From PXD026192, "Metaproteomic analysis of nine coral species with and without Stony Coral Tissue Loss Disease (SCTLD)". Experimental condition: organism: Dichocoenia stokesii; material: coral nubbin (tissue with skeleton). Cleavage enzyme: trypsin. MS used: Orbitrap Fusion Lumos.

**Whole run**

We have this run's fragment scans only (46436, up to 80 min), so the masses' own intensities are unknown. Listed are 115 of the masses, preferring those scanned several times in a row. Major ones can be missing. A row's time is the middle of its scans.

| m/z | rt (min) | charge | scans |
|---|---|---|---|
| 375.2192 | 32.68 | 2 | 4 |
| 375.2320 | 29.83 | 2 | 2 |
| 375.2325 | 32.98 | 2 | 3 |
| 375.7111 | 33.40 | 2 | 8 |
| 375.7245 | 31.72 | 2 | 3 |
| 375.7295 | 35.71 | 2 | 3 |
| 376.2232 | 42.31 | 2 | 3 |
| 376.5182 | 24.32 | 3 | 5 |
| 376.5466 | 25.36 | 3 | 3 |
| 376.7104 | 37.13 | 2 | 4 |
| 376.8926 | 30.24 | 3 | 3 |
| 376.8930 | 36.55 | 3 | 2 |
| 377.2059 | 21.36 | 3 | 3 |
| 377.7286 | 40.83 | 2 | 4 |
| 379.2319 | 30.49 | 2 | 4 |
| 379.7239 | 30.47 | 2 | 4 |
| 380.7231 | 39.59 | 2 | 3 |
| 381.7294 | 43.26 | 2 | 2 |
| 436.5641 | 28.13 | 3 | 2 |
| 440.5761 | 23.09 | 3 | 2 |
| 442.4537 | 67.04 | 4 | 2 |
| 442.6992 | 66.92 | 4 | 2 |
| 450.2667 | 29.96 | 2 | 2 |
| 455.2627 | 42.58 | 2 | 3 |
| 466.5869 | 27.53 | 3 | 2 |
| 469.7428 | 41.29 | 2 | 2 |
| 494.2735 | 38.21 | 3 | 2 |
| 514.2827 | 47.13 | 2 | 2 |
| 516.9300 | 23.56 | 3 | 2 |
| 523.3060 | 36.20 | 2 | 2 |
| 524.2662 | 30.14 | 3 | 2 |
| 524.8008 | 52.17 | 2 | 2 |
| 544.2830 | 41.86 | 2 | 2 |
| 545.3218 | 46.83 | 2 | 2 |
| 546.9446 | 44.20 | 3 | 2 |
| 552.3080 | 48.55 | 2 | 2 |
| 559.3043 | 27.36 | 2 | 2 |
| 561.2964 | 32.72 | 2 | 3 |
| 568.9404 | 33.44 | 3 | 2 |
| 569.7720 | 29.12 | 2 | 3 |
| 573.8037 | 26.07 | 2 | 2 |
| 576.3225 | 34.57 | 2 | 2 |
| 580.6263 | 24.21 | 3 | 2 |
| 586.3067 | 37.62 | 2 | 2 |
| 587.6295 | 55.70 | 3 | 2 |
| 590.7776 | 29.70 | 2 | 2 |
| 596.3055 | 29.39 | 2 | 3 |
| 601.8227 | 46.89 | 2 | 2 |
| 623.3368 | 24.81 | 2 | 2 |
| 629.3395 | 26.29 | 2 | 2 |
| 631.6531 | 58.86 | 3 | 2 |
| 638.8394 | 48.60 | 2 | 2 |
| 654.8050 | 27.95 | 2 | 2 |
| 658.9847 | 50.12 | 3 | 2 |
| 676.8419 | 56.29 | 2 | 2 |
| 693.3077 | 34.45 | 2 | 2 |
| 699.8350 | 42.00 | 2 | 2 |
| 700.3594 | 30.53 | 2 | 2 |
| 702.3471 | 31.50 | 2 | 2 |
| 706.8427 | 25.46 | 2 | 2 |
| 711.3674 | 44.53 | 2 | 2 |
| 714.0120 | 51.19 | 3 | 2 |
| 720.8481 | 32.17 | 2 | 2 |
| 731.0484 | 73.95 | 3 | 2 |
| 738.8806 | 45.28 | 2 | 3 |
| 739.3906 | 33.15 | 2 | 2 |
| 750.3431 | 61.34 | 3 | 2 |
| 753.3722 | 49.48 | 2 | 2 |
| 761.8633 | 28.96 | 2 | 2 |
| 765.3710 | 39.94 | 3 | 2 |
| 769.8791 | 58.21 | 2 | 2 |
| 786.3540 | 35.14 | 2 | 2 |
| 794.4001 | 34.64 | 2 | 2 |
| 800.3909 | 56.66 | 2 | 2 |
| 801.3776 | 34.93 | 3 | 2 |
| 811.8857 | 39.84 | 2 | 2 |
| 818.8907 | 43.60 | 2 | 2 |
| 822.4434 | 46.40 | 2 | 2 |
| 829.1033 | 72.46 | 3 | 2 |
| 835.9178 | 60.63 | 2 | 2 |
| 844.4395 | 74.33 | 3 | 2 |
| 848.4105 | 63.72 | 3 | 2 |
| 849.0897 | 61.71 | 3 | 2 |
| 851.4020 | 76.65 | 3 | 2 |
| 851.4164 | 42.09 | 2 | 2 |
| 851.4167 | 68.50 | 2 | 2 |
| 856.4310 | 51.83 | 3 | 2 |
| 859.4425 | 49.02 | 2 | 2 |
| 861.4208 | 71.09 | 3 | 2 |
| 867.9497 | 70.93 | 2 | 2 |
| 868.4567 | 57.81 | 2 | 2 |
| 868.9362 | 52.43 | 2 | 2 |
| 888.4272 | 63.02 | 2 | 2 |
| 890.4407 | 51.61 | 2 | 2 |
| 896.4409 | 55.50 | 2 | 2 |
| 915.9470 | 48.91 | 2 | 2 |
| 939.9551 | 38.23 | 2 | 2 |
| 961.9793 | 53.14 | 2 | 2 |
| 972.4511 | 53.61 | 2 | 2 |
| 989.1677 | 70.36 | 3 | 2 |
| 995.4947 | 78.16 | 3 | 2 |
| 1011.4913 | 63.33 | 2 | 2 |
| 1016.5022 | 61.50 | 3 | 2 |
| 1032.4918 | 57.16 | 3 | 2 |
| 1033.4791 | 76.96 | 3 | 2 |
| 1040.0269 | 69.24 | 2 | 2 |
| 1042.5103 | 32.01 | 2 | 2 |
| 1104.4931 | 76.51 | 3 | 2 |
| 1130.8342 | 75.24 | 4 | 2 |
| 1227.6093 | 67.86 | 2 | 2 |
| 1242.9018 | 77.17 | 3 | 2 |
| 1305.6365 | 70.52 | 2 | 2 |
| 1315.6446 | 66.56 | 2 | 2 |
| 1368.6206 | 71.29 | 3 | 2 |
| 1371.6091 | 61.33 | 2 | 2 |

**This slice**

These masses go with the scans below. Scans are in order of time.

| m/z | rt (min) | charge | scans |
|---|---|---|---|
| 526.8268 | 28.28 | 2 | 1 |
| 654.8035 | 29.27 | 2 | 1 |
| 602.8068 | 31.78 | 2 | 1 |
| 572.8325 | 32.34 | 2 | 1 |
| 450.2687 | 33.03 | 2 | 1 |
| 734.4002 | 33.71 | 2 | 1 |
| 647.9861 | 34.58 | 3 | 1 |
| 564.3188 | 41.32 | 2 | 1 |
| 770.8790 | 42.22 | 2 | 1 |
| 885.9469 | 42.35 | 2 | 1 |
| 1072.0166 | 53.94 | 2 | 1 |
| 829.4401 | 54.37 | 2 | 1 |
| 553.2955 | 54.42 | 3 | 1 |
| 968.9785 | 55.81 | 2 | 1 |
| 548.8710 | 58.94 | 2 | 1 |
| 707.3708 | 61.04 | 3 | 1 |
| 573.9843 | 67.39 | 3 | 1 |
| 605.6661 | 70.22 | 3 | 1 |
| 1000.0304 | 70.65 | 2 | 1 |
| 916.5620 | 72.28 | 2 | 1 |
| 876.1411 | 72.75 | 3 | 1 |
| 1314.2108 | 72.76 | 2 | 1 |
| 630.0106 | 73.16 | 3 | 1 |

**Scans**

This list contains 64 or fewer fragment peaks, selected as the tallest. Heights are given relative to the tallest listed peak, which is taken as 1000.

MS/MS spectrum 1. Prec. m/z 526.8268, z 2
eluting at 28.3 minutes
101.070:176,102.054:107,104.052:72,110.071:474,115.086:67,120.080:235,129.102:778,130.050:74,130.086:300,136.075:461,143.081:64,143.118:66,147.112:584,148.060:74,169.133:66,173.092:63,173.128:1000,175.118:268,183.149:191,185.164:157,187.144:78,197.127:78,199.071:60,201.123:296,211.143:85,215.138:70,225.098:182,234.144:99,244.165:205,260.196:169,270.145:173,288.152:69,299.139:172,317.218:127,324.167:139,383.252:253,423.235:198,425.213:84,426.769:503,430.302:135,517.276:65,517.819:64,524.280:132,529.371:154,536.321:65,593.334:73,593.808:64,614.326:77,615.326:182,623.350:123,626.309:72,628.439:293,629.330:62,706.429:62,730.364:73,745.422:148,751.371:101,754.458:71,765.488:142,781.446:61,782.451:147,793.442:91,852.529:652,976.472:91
What it could be:
1) TVSHVVIGLK [0.99]
Identified fragments:
y1	147.112
y2	260.196
y3	317.218
y4	430.302
y5	529.371
y6	628.439
y7	765.488
y7^2	383.252
y8	852.529
y8^2	426.769
b2	201.123
b3	288.152
b4	425.213
b5	524.280
b6	623.350
y1-H2O	129.102
y1-NH3	130.086
b3-H2O	270.145
a2	173.128
precursor-H2O^2	517.819
internal SH	225.098
internal VSH	324.167
internal VSHV	423.235
imm(H)	110.071

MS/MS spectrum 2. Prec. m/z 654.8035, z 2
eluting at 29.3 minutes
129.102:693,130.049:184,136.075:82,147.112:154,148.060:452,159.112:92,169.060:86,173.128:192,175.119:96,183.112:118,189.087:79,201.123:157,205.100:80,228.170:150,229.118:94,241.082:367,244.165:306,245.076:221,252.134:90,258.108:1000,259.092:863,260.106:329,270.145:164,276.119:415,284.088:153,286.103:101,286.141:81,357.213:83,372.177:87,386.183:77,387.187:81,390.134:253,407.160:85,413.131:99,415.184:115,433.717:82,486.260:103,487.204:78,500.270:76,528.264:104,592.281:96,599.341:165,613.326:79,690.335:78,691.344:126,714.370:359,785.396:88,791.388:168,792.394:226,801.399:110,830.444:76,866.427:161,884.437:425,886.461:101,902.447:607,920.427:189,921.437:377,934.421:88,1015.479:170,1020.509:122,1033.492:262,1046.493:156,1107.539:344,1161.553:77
What it could be:
1) VKEELDATM[Oxidation]QE [0.99]
Identified fragments:
y1	148.060
y2	276.119
b2	228.170
b3	357.213
b4	486.260
b5	599.341
b6	714.370
b7	785.396
b8	886.461
b9	1033.492
b10	1161.553
y1-H2O	130.049
y2-H2O	258.108
y2-NH3	259.092
b9-H2O	1015.479
internal EEL	372.177
internal KEE	387.187
internal EELD	487.204
internal KEEL	500.270

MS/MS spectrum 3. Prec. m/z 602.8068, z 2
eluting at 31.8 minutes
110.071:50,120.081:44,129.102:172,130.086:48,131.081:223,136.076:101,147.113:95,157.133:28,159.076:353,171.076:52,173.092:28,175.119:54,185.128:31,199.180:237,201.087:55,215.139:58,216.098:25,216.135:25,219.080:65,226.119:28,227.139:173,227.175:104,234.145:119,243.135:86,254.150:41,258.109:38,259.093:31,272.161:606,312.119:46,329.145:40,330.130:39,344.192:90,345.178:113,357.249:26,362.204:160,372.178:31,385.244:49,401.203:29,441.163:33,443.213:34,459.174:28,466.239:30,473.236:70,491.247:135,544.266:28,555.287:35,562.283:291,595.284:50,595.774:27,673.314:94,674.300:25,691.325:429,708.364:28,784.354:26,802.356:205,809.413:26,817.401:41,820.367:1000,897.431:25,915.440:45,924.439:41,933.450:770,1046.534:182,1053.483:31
What it could be: unidentified

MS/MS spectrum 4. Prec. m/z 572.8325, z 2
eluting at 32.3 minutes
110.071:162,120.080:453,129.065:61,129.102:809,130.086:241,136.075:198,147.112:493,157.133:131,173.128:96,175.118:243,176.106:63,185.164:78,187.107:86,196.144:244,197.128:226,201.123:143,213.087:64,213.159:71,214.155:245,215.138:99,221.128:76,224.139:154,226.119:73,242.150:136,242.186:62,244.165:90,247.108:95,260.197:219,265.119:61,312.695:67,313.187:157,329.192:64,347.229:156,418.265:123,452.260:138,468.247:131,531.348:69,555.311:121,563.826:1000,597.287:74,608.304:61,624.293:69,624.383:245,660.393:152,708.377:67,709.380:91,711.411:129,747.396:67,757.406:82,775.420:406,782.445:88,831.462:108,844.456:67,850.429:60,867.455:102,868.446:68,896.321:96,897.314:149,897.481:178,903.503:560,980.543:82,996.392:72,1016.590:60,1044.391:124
What it could be:
1) QLKDEIASLK [0.99]
Identified fragments:
y1	147.112
y2	260.197
y3	347.229
y4	418.265
y5	531.348
y6	660.393
y7	775.420
y8^2	452.260
y9	1016.590
b2	242.150
y1-H2O	129.102
y1-NH3	130.086
y2-H2O	242.186
y7-H2O	757.406
b2-H2O	224.139
b4-NH3	468.247
b5-NH3	597.287
b6-H2O	709.380
b8-H2O	867.455
b8-NH3	868.446
b9-H2O	980.543
a2	214.155
precursor-H2O^2	563.826
internal SL-CO	173.128
internal SL	201.123

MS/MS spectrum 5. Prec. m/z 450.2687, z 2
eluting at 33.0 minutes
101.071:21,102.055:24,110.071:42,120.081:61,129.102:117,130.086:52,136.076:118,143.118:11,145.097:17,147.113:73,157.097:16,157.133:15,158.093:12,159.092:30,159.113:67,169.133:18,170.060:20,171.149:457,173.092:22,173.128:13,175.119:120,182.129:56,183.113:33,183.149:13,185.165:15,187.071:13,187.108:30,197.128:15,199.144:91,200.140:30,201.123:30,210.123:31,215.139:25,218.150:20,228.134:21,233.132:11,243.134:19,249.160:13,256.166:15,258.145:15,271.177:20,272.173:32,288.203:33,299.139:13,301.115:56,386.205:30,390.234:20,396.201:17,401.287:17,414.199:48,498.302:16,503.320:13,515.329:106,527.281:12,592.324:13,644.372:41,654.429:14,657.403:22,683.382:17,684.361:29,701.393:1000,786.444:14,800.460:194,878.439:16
What it could be:
1) VVGENLIR [0.99]
Identified fragments:
y1	175.119
y2	288.203
y3	401.287
y4	515.329
y5	644.372
y6	701.393
y7	800.460
b2	199.144
b3	256.166
y1-NH3	158.093
y2-NH3	271.177
y4-NH3	498.302
y6-H2O	683.382
y6-NH3	684.361
a2	171.149
internal VG-CO	129.102
internal VG	157.097
internal GE	187.071
internal NL-CO	200.140
internal NL	228.134
internal GEN	301.115
internal GENL	414.199
imm(E)	102.055

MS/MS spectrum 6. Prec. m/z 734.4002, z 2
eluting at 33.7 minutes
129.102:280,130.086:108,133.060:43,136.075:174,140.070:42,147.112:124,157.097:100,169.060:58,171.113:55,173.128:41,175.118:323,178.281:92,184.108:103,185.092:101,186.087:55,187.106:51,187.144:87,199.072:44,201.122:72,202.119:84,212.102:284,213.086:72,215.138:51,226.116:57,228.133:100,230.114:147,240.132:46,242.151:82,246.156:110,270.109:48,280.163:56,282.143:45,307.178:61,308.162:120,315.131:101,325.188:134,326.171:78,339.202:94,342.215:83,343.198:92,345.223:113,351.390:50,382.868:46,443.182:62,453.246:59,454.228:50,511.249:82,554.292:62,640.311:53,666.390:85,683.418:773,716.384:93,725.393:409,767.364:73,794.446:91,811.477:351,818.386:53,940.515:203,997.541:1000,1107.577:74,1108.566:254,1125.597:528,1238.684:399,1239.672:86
What it could be:
1) QTLQGEQPLQVAR [0.99]
Identified fragments:
y1	175.118
y2	246.156
y3	345.223
y6	683.418
y6^2	342.215
y7	811.477
y8	940.515
y9	997.541
y10	1125.597
y11	1238.684
b2	230.114
b3	343.198
y6-NH3	666.390
y7-NH3	794.446
y10-H2O	1107.577
y10-NH3	1108.566
y10-H2O^2	554.292
b2-H2O	212.102
b2-NH3	213.086
b3-H2O	325.188
b3-NH3	326.171
b4-H2O	453.246
b4-NH3	454.228
b5-NH3	511.249
b7-H2O	767.364
a2	202.119
precursor-H2O^2	725.393
internal VA	171.113
internal QG	186.087
internal TL-CO	187.144
internal TL	215.138
internal QP	226.116
internal QV	228.133
internal LQ	242.151
internal QGE	315.131
internal QPL	339.202

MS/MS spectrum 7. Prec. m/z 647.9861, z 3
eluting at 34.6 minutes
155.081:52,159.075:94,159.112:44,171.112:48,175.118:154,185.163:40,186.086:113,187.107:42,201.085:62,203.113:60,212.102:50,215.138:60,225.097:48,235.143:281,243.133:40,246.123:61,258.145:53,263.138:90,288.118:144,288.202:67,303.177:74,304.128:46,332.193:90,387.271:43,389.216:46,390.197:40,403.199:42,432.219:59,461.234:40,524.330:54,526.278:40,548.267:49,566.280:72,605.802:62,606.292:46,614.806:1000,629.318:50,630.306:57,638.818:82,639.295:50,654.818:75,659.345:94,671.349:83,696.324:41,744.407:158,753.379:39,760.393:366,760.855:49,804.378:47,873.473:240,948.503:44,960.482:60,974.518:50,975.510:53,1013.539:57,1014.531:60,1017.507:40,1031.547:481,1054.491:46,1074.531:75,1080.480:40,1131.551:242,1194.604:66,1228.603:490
What it could be:
1) GAGQSAEIPGGGSEGYHVLR [0.99]
Identified fragments:
y1	175.118
y2	288.202
y3	387.271
y4	524.330
y6	744.407
y8	960.482
y9	1017.507
y10	1074.531
y11	1131.551
y11^2	566.280
y12	1228.603
y12^2	614.806
y13^2	671.349
b3	186.086
y12-H2O^2	605.802
y12-NH3^2	606.292
b8-H2O	696.324
internal PG	155.081
internal SA	159.075
internal AE	201.085
internal PGG	212.102
internal EI-CO	215.138
internal EI	243.133
internal SAE	288.118

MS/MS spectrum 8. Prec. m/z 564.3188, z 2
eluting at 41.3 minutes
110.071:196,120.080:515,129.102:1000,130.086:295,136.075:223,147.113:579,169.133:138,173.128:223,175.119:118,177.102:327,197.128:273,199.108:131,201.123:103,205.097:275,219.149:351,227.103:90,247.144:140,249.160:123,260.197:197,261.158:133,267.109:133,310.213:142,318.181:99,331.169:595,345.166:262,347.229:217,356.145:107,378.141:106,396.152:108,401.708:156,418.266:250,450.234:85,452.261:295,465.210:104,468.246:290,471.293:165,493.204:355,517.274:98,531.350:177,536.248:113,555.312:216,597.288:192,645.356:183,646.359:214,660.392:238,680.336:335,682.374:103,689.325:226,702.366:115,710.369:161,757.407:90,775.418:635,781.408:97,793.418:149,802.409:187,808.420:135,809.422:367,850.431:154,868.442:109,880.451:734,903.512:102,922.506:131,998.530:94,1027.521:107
Compared with scan 4, the neutral mass is about 17.03 Da lighter. Shared peaks include that scan's y1, y2, y3, y4, y5, y6, y7 and y8^2.
What it could be:
1) [Gln->pyro-Glu]-QLKDEIASLK [0.99]
Identified fragments:
y1	147.113
y2	260.197
y3	347.229
y4	418.266
y5	531.350
y6	660.392
y7	775.418
y8	903.512
y8^2	452.261
b4	468.246
b5	597.288
b6	710.369
b7	781.408
b8	868.442
y1-H2O	129.102
y1-NH3	130.086
y7-H2O	757.407
b4-H2O	450.234
b8-H2O	850.431
a2	197.128
a6	682.374
precursor-H2O^2	555.312

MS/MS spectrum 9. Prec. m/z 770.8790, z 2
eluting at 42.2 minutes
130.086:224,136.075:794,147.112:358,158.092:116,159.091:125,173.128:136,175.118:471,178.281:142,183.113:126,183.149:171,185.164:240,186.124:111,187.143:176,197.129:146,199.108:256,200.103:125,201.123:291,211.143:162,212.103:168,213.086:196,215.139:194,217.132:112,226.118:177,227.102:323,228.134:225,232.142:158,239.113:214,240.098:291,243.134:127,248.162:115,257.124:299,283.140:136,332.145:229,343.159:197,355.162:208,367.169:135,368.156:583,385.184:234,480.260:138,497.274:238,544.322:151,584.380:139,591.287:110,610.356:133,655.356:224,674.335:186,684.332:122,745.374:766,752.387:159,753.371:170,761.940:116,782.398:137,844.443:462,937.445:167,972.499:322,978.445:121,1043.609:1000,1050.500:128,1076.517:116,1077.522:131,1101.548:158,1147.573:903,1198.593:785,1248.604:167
What it could be:
1) LNDPEQVAQQWGR [0.99]
Identified fragments:
y1	175.118
y2	232.142
y5	674.335
y6	745.374
y7	844.443
y8	972.499
y9	1101.548
y10	1198.593
b2	228.134
b3	343.159
y1-NH3	158.092
y10-NH3^2	591.287
b9-NH3	978.445
internal PEQ	355.162
imm(W)	159.091

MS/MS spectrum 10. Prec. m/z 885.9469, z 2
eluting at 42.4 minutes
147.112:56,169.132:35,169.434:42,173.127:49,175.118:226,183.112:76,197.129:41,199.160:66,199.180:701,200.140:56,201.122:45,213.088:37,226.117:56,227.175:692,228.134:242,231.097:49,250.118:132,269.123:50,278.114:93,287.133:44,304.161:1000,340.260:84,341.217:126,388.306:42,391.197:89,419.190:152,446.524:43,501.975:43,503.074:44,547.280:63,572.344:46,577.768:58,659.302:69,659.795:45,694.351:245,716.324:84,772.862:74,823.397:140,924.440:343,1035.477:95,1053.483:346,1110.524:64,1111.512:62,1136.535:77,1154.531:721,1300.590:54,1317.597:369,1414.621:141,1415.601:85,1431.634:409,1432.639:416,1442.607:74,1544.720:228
What it could be:
1) LLLNYTETEFKDER [0.99]
Identified fragments:
y1	175.118
y2	304.161
y3	419.190
y4	547.280
y5	694.351
y6	823.397
y7	924.440
y8	1053.483
y9	1154.531
y9^2	577.768
y10	1317.597
y10^2	659.302
y11	1431.634
y11^2	716.324
y12	1544.720
y12^2	772.862
b2	227.175
b3	340.260
y2-NH3	287.133
y8-H2O	1035.477
y9-H2O	1136.535
y11-NH3	1414.621
a2	199.180
internal LN-CO	200.140
internal TE-H2O	213.088
internal LN	228.134
internal TE	231.097
internal NY-CO	250.118
internal NY	278.114
internal LLN	341.217
internal LNY	391.197
y11+i	1432.639

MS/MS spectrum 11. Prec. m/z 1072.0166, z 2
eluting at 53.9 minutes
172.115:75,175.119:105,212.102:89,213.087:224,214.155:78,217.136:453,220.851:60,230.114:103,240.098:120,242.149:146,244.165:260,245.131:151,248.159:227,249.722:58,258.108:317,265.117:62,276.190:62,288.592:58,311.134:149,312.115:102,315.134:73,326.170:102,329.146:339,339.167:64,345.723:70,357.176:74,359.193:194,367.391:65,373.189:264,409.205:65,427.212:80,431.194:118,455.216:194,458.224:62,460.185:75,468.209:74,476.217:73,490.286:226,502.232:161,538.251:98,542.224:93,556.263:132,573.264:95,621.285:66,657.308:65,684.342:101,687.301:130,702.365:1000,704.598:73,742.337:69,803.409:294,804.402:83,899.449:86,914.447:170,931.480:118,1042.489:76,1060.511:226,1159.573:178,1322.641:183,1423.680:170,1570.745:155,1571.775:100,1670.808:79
What it could be:
1) MIQEAFTYVEQTPDLETK [0.99]
Identified fragments:
y2	248.159
y4	490.286
y6	702.365
y7	803.409
y8	931.480
y9	1060.511
y10	1159.573
y11	1322.641
y12	1423.680
y13	1570.745
b2	245.131
b3	373.189
b4	502.232
b5	573.264
y3-H2O	359.193
y8-NH3	914.447
y9-H2O	1042.489
a2	217.136
internal QT-H2O	212.102
internal PD	213.087
internal IQ-CO	214.155
internal QT	230.114
internal QE-H2O	240.098
internal IQ	242.149
internal QE	258.108
internal TY	265.117
internal QEA-H2O	311.134
internal PDL	326.170
internal QEA	329.146
internal VEQ-H2O	339.167
internal VEQ	357.176
internal VEQT	458.224

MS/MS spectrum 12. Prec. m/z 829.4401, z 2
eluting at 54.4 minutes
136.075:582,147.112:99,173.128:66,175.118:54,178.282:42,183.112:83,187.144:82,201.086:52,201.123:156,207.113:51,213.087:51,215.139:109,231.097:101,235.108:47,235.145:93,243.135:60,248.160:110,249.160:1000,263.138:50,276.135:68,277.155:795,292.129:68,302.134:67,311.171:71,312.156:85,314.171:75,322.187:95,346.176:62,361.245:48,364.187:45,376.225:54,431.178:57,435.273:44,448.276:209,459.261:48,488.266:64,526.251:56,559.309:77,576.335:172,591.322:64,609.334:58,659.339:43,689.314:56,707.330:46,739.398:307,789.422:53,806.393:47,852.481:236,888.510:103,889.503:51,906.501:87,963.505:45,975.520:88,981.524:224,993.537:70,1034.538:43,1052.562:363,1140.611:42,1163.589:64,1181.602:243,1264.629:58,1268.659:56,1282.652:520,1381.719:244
What it could be:
1) LYVTEAELYQSLTK [0.99]
Identified fragments:
y1	147.112
y2	248.160
y3	361.245
y4	448.276
y5	576.335
y6	739.398
y7	852.481
y8	981.524
y9	1052.562
y10	1181.602
y11	1282.652
y12	1381.719
b2	277.155
b3	376.225
b7	806.393
y5-NH3	559.309
y8-H2O	963.505
y10-H2O	1163.589
b4-H2O	459.261
b6-H2O	659.339
a2	249.160
internal VT-CO	173.128
internal VT-H2O	183.112
internal LT-CO	187.144
internal EA	201.086
internal VT	201.123
internal TE-H2O	213.087
internal LT	215.139
internal TE	231.097
internal YV-CO	235.145
internal EL	243.135
internal YV	263.138
internal YQ	292.129
internal TEA	302.134
internal AEL	314.171
internal YVT-H2O	346.176
internal YVT	364.187
internal TEAE	431.178
imm(Y)	136.075

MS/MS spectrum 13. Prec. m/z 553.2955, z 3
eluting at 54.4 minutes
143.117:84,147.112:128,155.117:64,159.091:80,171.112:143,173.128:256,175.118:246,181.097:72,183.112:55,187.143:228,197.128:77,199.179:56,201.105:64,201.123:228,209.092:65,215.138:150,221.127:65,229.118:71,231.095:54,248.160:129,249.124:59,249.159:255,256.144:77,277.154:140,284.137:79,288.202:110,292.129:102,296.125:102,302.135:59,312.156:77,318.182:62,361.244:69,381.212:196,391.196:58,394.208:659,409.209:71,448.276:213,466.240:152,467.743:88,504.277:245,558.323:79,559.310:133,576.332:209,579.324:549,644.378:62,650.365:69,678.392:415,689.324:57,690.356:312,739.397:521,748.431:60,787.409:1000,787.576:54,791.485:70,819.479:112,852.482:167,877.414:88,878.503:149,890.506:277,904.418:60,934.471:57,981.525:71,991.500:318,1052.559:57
The same neutral mass as scan 12, in a different charge state and at about the same time. Shared peaks include scan 12's y2, y3, y4, y5, y6, y7, y8 and y9.
What it could be:
1) LYVTEAELYQSLTK [0.99]
Identified fragments:
y1	147.112
y2	248.160
y3	361.244
y4	448.276
y5	576.332
y6	739.397
y7	852.482
y8	981.525
y9	1052.559
b2	277.154
y5-H2O	558.323
y5-NH3	559.310
a2	249.159
internal TEA	302.135

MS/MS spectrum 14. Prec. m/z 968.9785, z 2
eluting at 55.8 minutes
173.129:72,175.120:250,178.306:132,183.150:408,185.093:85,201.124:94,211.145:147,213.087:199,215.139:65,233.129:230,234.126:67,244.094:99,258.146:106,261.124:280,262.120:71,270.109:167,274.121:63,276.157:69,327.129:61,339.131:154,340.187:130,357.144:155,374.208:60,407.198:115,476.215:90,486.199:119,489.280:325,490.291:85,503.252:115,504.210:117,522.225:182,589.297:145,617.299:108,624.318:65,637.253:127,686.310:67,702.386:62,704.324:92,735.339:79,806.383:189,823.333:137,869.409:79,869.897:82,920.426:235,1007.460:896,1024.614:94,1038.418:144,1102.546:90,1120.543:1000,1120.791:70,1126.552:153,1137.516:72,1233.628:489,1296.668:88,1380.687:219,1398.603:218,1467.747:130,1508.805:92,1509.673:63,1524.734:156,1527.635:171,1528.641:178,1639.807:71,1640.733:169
What it could be:
1) LSPDGSFILSNAMDNTVR [0.99]
Identified fragments:
y1	175.120
y4	489.280
y6	735.339
y7	806.383
y8	920.426
y9	1007.460
y10	1120.543
y11	1233.628
y12	1380.687
y13	1467.747
y14	1524.734
b2	201.124
b7	704.324
y10-H2O	1102.546
b7-H2O	686.310
a2	173.129
internal SP	185.093
internal PD	213.087
internal PDG	270.109
internal SPDG	357.144
internal PDGSF	504.210

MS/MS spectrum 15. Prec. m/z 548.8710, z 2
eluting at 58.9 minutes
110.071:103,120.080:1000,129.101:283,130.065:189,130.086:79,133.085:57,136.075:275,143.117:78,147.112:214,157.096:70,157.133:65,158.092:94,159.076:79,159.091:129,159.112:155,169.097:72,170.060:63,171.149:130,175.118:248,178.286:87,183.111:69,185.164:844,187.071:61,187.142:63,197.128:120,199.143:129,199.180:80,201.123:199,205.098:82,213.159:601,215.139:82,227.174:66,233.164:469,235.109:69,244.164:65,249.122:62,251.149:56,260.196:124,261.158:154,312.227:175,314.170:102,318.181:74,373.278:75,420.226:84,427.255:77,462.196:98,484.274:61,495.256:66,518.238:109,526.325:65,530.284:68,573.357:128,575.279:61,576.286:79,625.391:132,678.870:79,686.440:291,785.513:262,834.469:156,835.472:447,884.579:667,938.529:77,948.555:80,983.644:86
What it could be:
1) IVVVLAELIK [0.99]
Identified fragments:
y1	147.112
y2	260.196
y3	373.278
y5	573.357
y6	686.440
y7	785.513
y8	884.579
y9	983.644
b2	213.159
b3	312.227
y1-H2O	129.101
y1-NH3	130.086
a2	185.164
internal LAE	314.170
internal LAEL	427.255

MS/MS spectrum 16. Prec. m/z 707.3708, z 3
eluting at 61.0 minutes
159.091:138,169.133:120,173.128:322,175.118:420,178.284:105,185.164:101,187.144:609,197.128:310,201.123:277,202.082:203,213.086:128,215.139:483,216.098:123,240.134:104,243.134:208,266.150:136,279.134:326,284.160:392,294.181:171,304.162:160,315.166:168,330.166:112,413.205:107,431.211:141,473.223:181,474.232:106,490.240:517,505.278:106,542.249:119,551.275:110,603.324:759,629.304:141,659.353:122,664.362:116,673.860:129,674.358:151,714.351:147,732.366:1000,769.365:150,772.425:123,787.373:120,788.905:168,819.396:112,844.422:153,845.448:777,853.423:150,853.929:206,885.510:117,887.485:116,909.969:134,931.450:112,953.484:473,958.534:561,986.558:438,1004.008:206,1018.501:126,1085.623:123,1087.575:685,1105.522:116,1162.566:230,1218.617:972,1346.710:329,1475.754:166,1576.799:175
What it could be:
1) LTSLETEKMELLELWER [0.99]
Identified fragments:
y1	175.118
y2	304.162
y3	490.240
y4	603.324
y5	732.366
y6	845.448
y7	958.534
y8	1087.575
y9	1218.617
y10	1346.710
y10^2	673.860
y11	1475.754
y12	1576.799
y12^2	788.905
y13^2	853.423
y14^2	909.969
y15^2	953.484
y16^2	1004.008
b2	215.139
b10	1162.566
y5-H2O	714.351
y13-H2O^2	844.422
b2-H2O	197.128
b3-H2O	284.160
a2	187.144
internal SL-CO	173.128
internal SL	201.123
internal LE	243.134
internal SLE	330.166
internal TSLE	431.211
internal LETE	473.223
imm(W)	159.091
y10^2+i	674.358
y13^2+i	853.929

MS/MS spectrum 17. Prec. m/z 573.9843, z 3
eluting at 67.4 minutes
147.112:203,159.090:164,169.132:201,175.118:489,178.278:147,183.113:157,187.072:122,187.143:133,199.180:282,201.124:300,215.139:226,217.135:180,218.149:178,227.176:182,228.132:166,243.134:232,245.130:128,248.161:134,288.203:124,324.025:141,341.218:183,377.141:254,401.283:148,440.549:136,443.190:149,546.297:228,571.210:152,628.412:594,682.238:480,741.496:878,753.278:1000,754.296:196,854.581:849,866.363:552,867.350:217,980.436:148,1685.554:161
What it could be:
1) HDDEGQAILLNLLLR [0.99]
Identified fragments:
y1	175.118
y2	288.203
y3	401.283
y5	628.412
y6	741.496
y7	854.581
b6	682.238
b7	753.278
b7^2	377.141
b8	866.363
internal EG	187.072
internal IL-CO	199.180
internal IL	227.176
internal LN	228.132
internal LLN	341.218

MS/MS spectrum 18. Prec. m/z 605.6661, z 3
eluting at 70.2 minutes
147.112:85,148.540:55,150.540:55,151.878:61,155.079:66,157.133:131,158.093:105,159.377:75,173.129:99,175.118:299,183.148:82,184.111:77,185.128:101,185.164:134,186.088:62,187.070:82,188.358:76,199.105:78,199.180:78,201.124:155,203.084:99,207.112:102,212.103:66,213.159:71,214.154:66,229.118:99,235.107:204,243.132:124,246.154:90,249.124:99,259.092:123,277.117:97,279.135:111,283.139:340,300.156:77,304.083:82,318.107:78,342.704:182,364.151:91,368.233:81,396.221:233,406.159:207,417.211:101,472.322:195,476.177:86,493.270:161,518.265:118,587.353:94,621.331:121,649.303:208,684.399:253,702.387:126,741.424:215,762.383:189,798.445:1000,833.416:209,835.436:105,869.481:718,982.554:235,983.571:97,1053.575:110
What it could be:
1) MADAFLLAIAGGPDLLAR [0.99]
Identified fragments:
y1	175.118
y2	246.154
y4	472.322
y5	587.353
y6	684.399
y6^2	342.704
y7	741.424
y8	798.445
y9	869.481
y10	982.554
b2	203.084
b3	318.107
b6	649.303
b7	762.383
b8	833.416
y1-NH3	158.093
internal GP	155.079
internal LA-CO	157.133
internal LA	185.128
internal AGG	186.088
internal AD	187.070
internal DL-CO	201.124
internal GGP	212.103
internal DL	229.118
internal AGGP	283.139

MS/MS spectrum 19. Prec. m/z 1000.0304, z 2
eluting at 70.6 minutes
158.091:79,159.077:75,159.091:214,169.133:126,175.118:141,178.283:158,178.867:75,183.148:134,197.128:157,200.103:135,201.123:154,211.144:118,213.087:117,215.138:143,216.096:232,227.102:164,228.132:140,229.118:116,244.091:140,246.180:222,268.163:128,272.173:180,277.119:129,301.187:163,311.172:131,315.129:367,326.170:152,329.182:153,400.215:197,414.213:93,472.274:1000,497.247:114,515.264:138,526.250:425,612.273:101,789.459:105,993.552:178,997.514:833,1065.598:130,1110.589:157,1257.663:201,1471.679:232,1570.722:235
What it could be:
1) SAGLWNLFIPIEADPEVK [0.99]
Identified fragments:
y2	246.180
y4	472.274
y9	997.514
y10	1110.589
y11	1257.663
b2	159.077
b3	216.096
b4	329.182
b5	515.264
b4-H2O	311.172
b5-H2O	497.247
b6-NH3	612.273
a4	301.187
internal IP-CO	183.148
internal EV-CO	201.123
internal IP	211.144
internal DP	213.087
internal PE	227.102
internal NL	228.132
internal EV	229.118
internal PEV	326.170
internal LWN	414.213
internal PIEAD	526.250
imm(W)	159.091

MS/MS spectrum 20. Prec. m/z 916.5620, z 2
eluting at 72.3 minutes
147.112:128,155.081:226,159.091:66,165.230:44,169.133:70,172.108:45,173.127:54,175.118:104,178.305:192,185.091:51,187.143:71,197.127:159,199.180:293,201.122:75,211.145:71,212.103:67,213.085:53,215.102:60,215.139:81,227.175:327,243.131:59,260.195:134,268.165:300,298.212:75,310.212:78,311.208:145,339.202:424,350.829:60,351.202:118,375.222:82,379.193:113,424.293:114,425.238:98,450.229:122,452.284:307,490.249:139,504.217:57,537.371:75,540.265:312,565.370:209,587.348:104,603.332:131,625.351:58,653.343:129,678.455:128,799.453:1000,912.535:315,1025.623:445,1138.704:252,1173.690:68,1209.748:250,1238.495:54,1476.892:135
What it could be:
1) ILEPGLAILLPVIDDIK [0.99]
Identified fragments:
y1	147.112
y2	260.195
y3	375.222
y4	490.249
y5	603.332
y7	799.453
y8	912.535
y9	1025.623
y10	1138.704
y11	1209.748
y14	1476.892
b2	227.175
a2	199.180
internal PG	155.081
internal PV-CO	169.133
internal PV	197.127
internal LP	211.145
internal LE-CO	215.139
internal LE	243.131
internal PGL	268.165
internal LAI	298.212
internal LPV	310.212
internal PGLA	339.202
internal PVID	425.238
internal PGLAI	452.284
internal PVIDD	540.265
internal PGLAIL	565.370

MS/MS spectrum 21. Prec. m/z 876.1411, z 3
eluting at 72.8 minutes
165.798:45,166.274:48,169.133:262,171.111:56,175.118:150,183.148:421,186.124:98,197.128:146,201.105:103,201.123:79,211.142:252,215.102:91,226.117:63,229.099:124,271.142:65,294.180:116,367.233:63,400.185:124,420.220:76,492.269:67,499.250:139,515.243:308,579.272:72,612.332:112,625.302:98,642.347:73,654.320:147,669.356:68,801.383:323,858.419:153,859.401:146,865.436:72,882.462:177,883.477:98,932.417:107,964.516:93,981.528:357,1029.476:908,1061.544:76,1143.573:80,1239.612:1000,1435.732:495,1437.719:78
What it could be:
1) VDVGQIGVNVPIPVPLPMFSFTGSR [0.99]
Identified fragments:
y1	175.118
y4	420.220
y6	654.320
y7	801.383
y8	932.417
y9	1029.476
y9^2	515.243
y11	1239.612
y13	1435.732
b2	215.102
b5	499.250
b6	612.332
b7	669.356
b9	882.462
b10	981.528
b9-NH3	865.436
b10-NH3	964.516
b11-NH3	1061.544
internal VP-CO	169.133
internal IG	171.111
internal PI-CO	183.148
internal VP	197.128
internal PM-CO	201.105
internal PI	211.142
internal PM	229.099
internal PVP	294.180

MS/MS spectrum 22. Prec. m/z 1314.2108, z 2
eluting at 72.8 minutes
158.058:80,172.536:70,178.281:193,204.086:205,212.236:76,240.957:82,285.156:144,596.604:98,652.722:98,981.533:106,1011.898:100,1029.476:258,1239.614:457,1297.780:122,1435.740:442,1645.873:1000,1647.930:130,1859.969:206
What it could be:
1) VDVGQIGVNVPIPVPLPMFSFTGSR picked at isotope +1 [0.60]
Identified fragments:
y9	1029.476
y11	1239.614
y13	1435.740
y15	1645.873
b10	981.533
internal VGQ	285.156

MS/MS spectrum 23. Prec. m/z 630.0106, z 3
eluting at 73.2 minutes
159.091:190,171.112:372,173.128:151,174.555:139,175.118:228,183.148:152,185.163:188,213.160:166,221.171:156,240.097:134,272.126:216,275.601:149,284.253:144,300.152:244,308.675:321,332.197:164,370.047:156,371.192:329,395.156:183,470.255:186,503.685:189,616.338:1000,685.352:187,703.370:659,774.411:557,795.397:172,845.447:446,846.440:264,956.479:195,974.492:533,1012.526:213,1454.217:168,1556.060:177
What it could be:
1) GLEAVLAFLEAASPSISGR [0.99]
Identified fragments:
y1	175.118
y6	616.338
y6^2	308.675
y7	703.370
y8	774.411
y9	845.447
y10	974.492
b2	171.112
b3	300.152
b4	371.192
b5	470.255
y7-H2O	685.352
y10-H2O	956.479
internal VL-CO	185.163
internal VL	213.160
internal LAF	332.197

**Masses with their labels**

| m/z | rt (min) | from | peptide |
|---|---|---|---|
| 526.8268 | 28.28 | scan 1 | TVSHVVIGLK |
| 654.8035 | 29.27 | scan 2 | VKEELDATM[Oxidation]QE |
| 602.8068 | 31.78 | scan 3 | no label |
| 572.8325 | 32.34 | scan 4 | QLKDEIASLK |
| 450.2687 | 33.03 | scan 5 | VVGENLIR |
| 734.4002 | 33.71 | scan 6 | QTLQGEQPLQVAR |
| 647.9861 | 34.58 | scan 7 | GAGQSAEIPGGGSEGYHVLR |
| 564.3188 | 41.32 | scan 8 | [Gln->pyro-Glu]-QLKDEIASLK |
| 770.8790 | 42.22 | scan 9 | LNDPEQVAQQWGR |
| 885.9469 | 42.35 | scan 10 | LLLNYTETEFKDER |
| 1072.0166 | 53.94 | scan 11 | MIQEAFTYVEQTPDLETK |
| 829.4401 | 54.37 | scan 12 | LYVTEAELYQSLTK |
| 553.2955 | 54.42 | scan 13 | LYVTEAELYQSLTK |
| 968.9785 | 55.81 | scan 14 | LSPDGSFILSNAMDNTVR |
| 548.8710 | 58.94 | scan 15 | IVVVLAELIK |
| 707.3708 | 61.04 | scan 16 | LTSLETEKMELLELWER |
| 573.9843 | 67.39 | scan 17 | HDDEGQAILLNLLLR |
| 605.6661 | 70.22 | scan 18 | MADAFLLAIAGGPDLLAR |
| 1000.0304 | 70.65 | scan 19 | SAGLWNLFIPIEADPEVK |
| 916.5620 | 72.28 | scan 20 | ILEPGLAILLPVIDDIK |
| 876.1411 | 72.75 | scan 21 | VDVGQIGVNVPIPVPLPMFSFTGSR |
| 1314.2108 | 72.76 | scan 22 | VDVGQIGVNVPIPVPLPMFSFTGSR picked at isotope +1 (uncertain) |
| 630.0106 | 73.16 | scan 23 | GLEAVLAFLEAASPSISGR |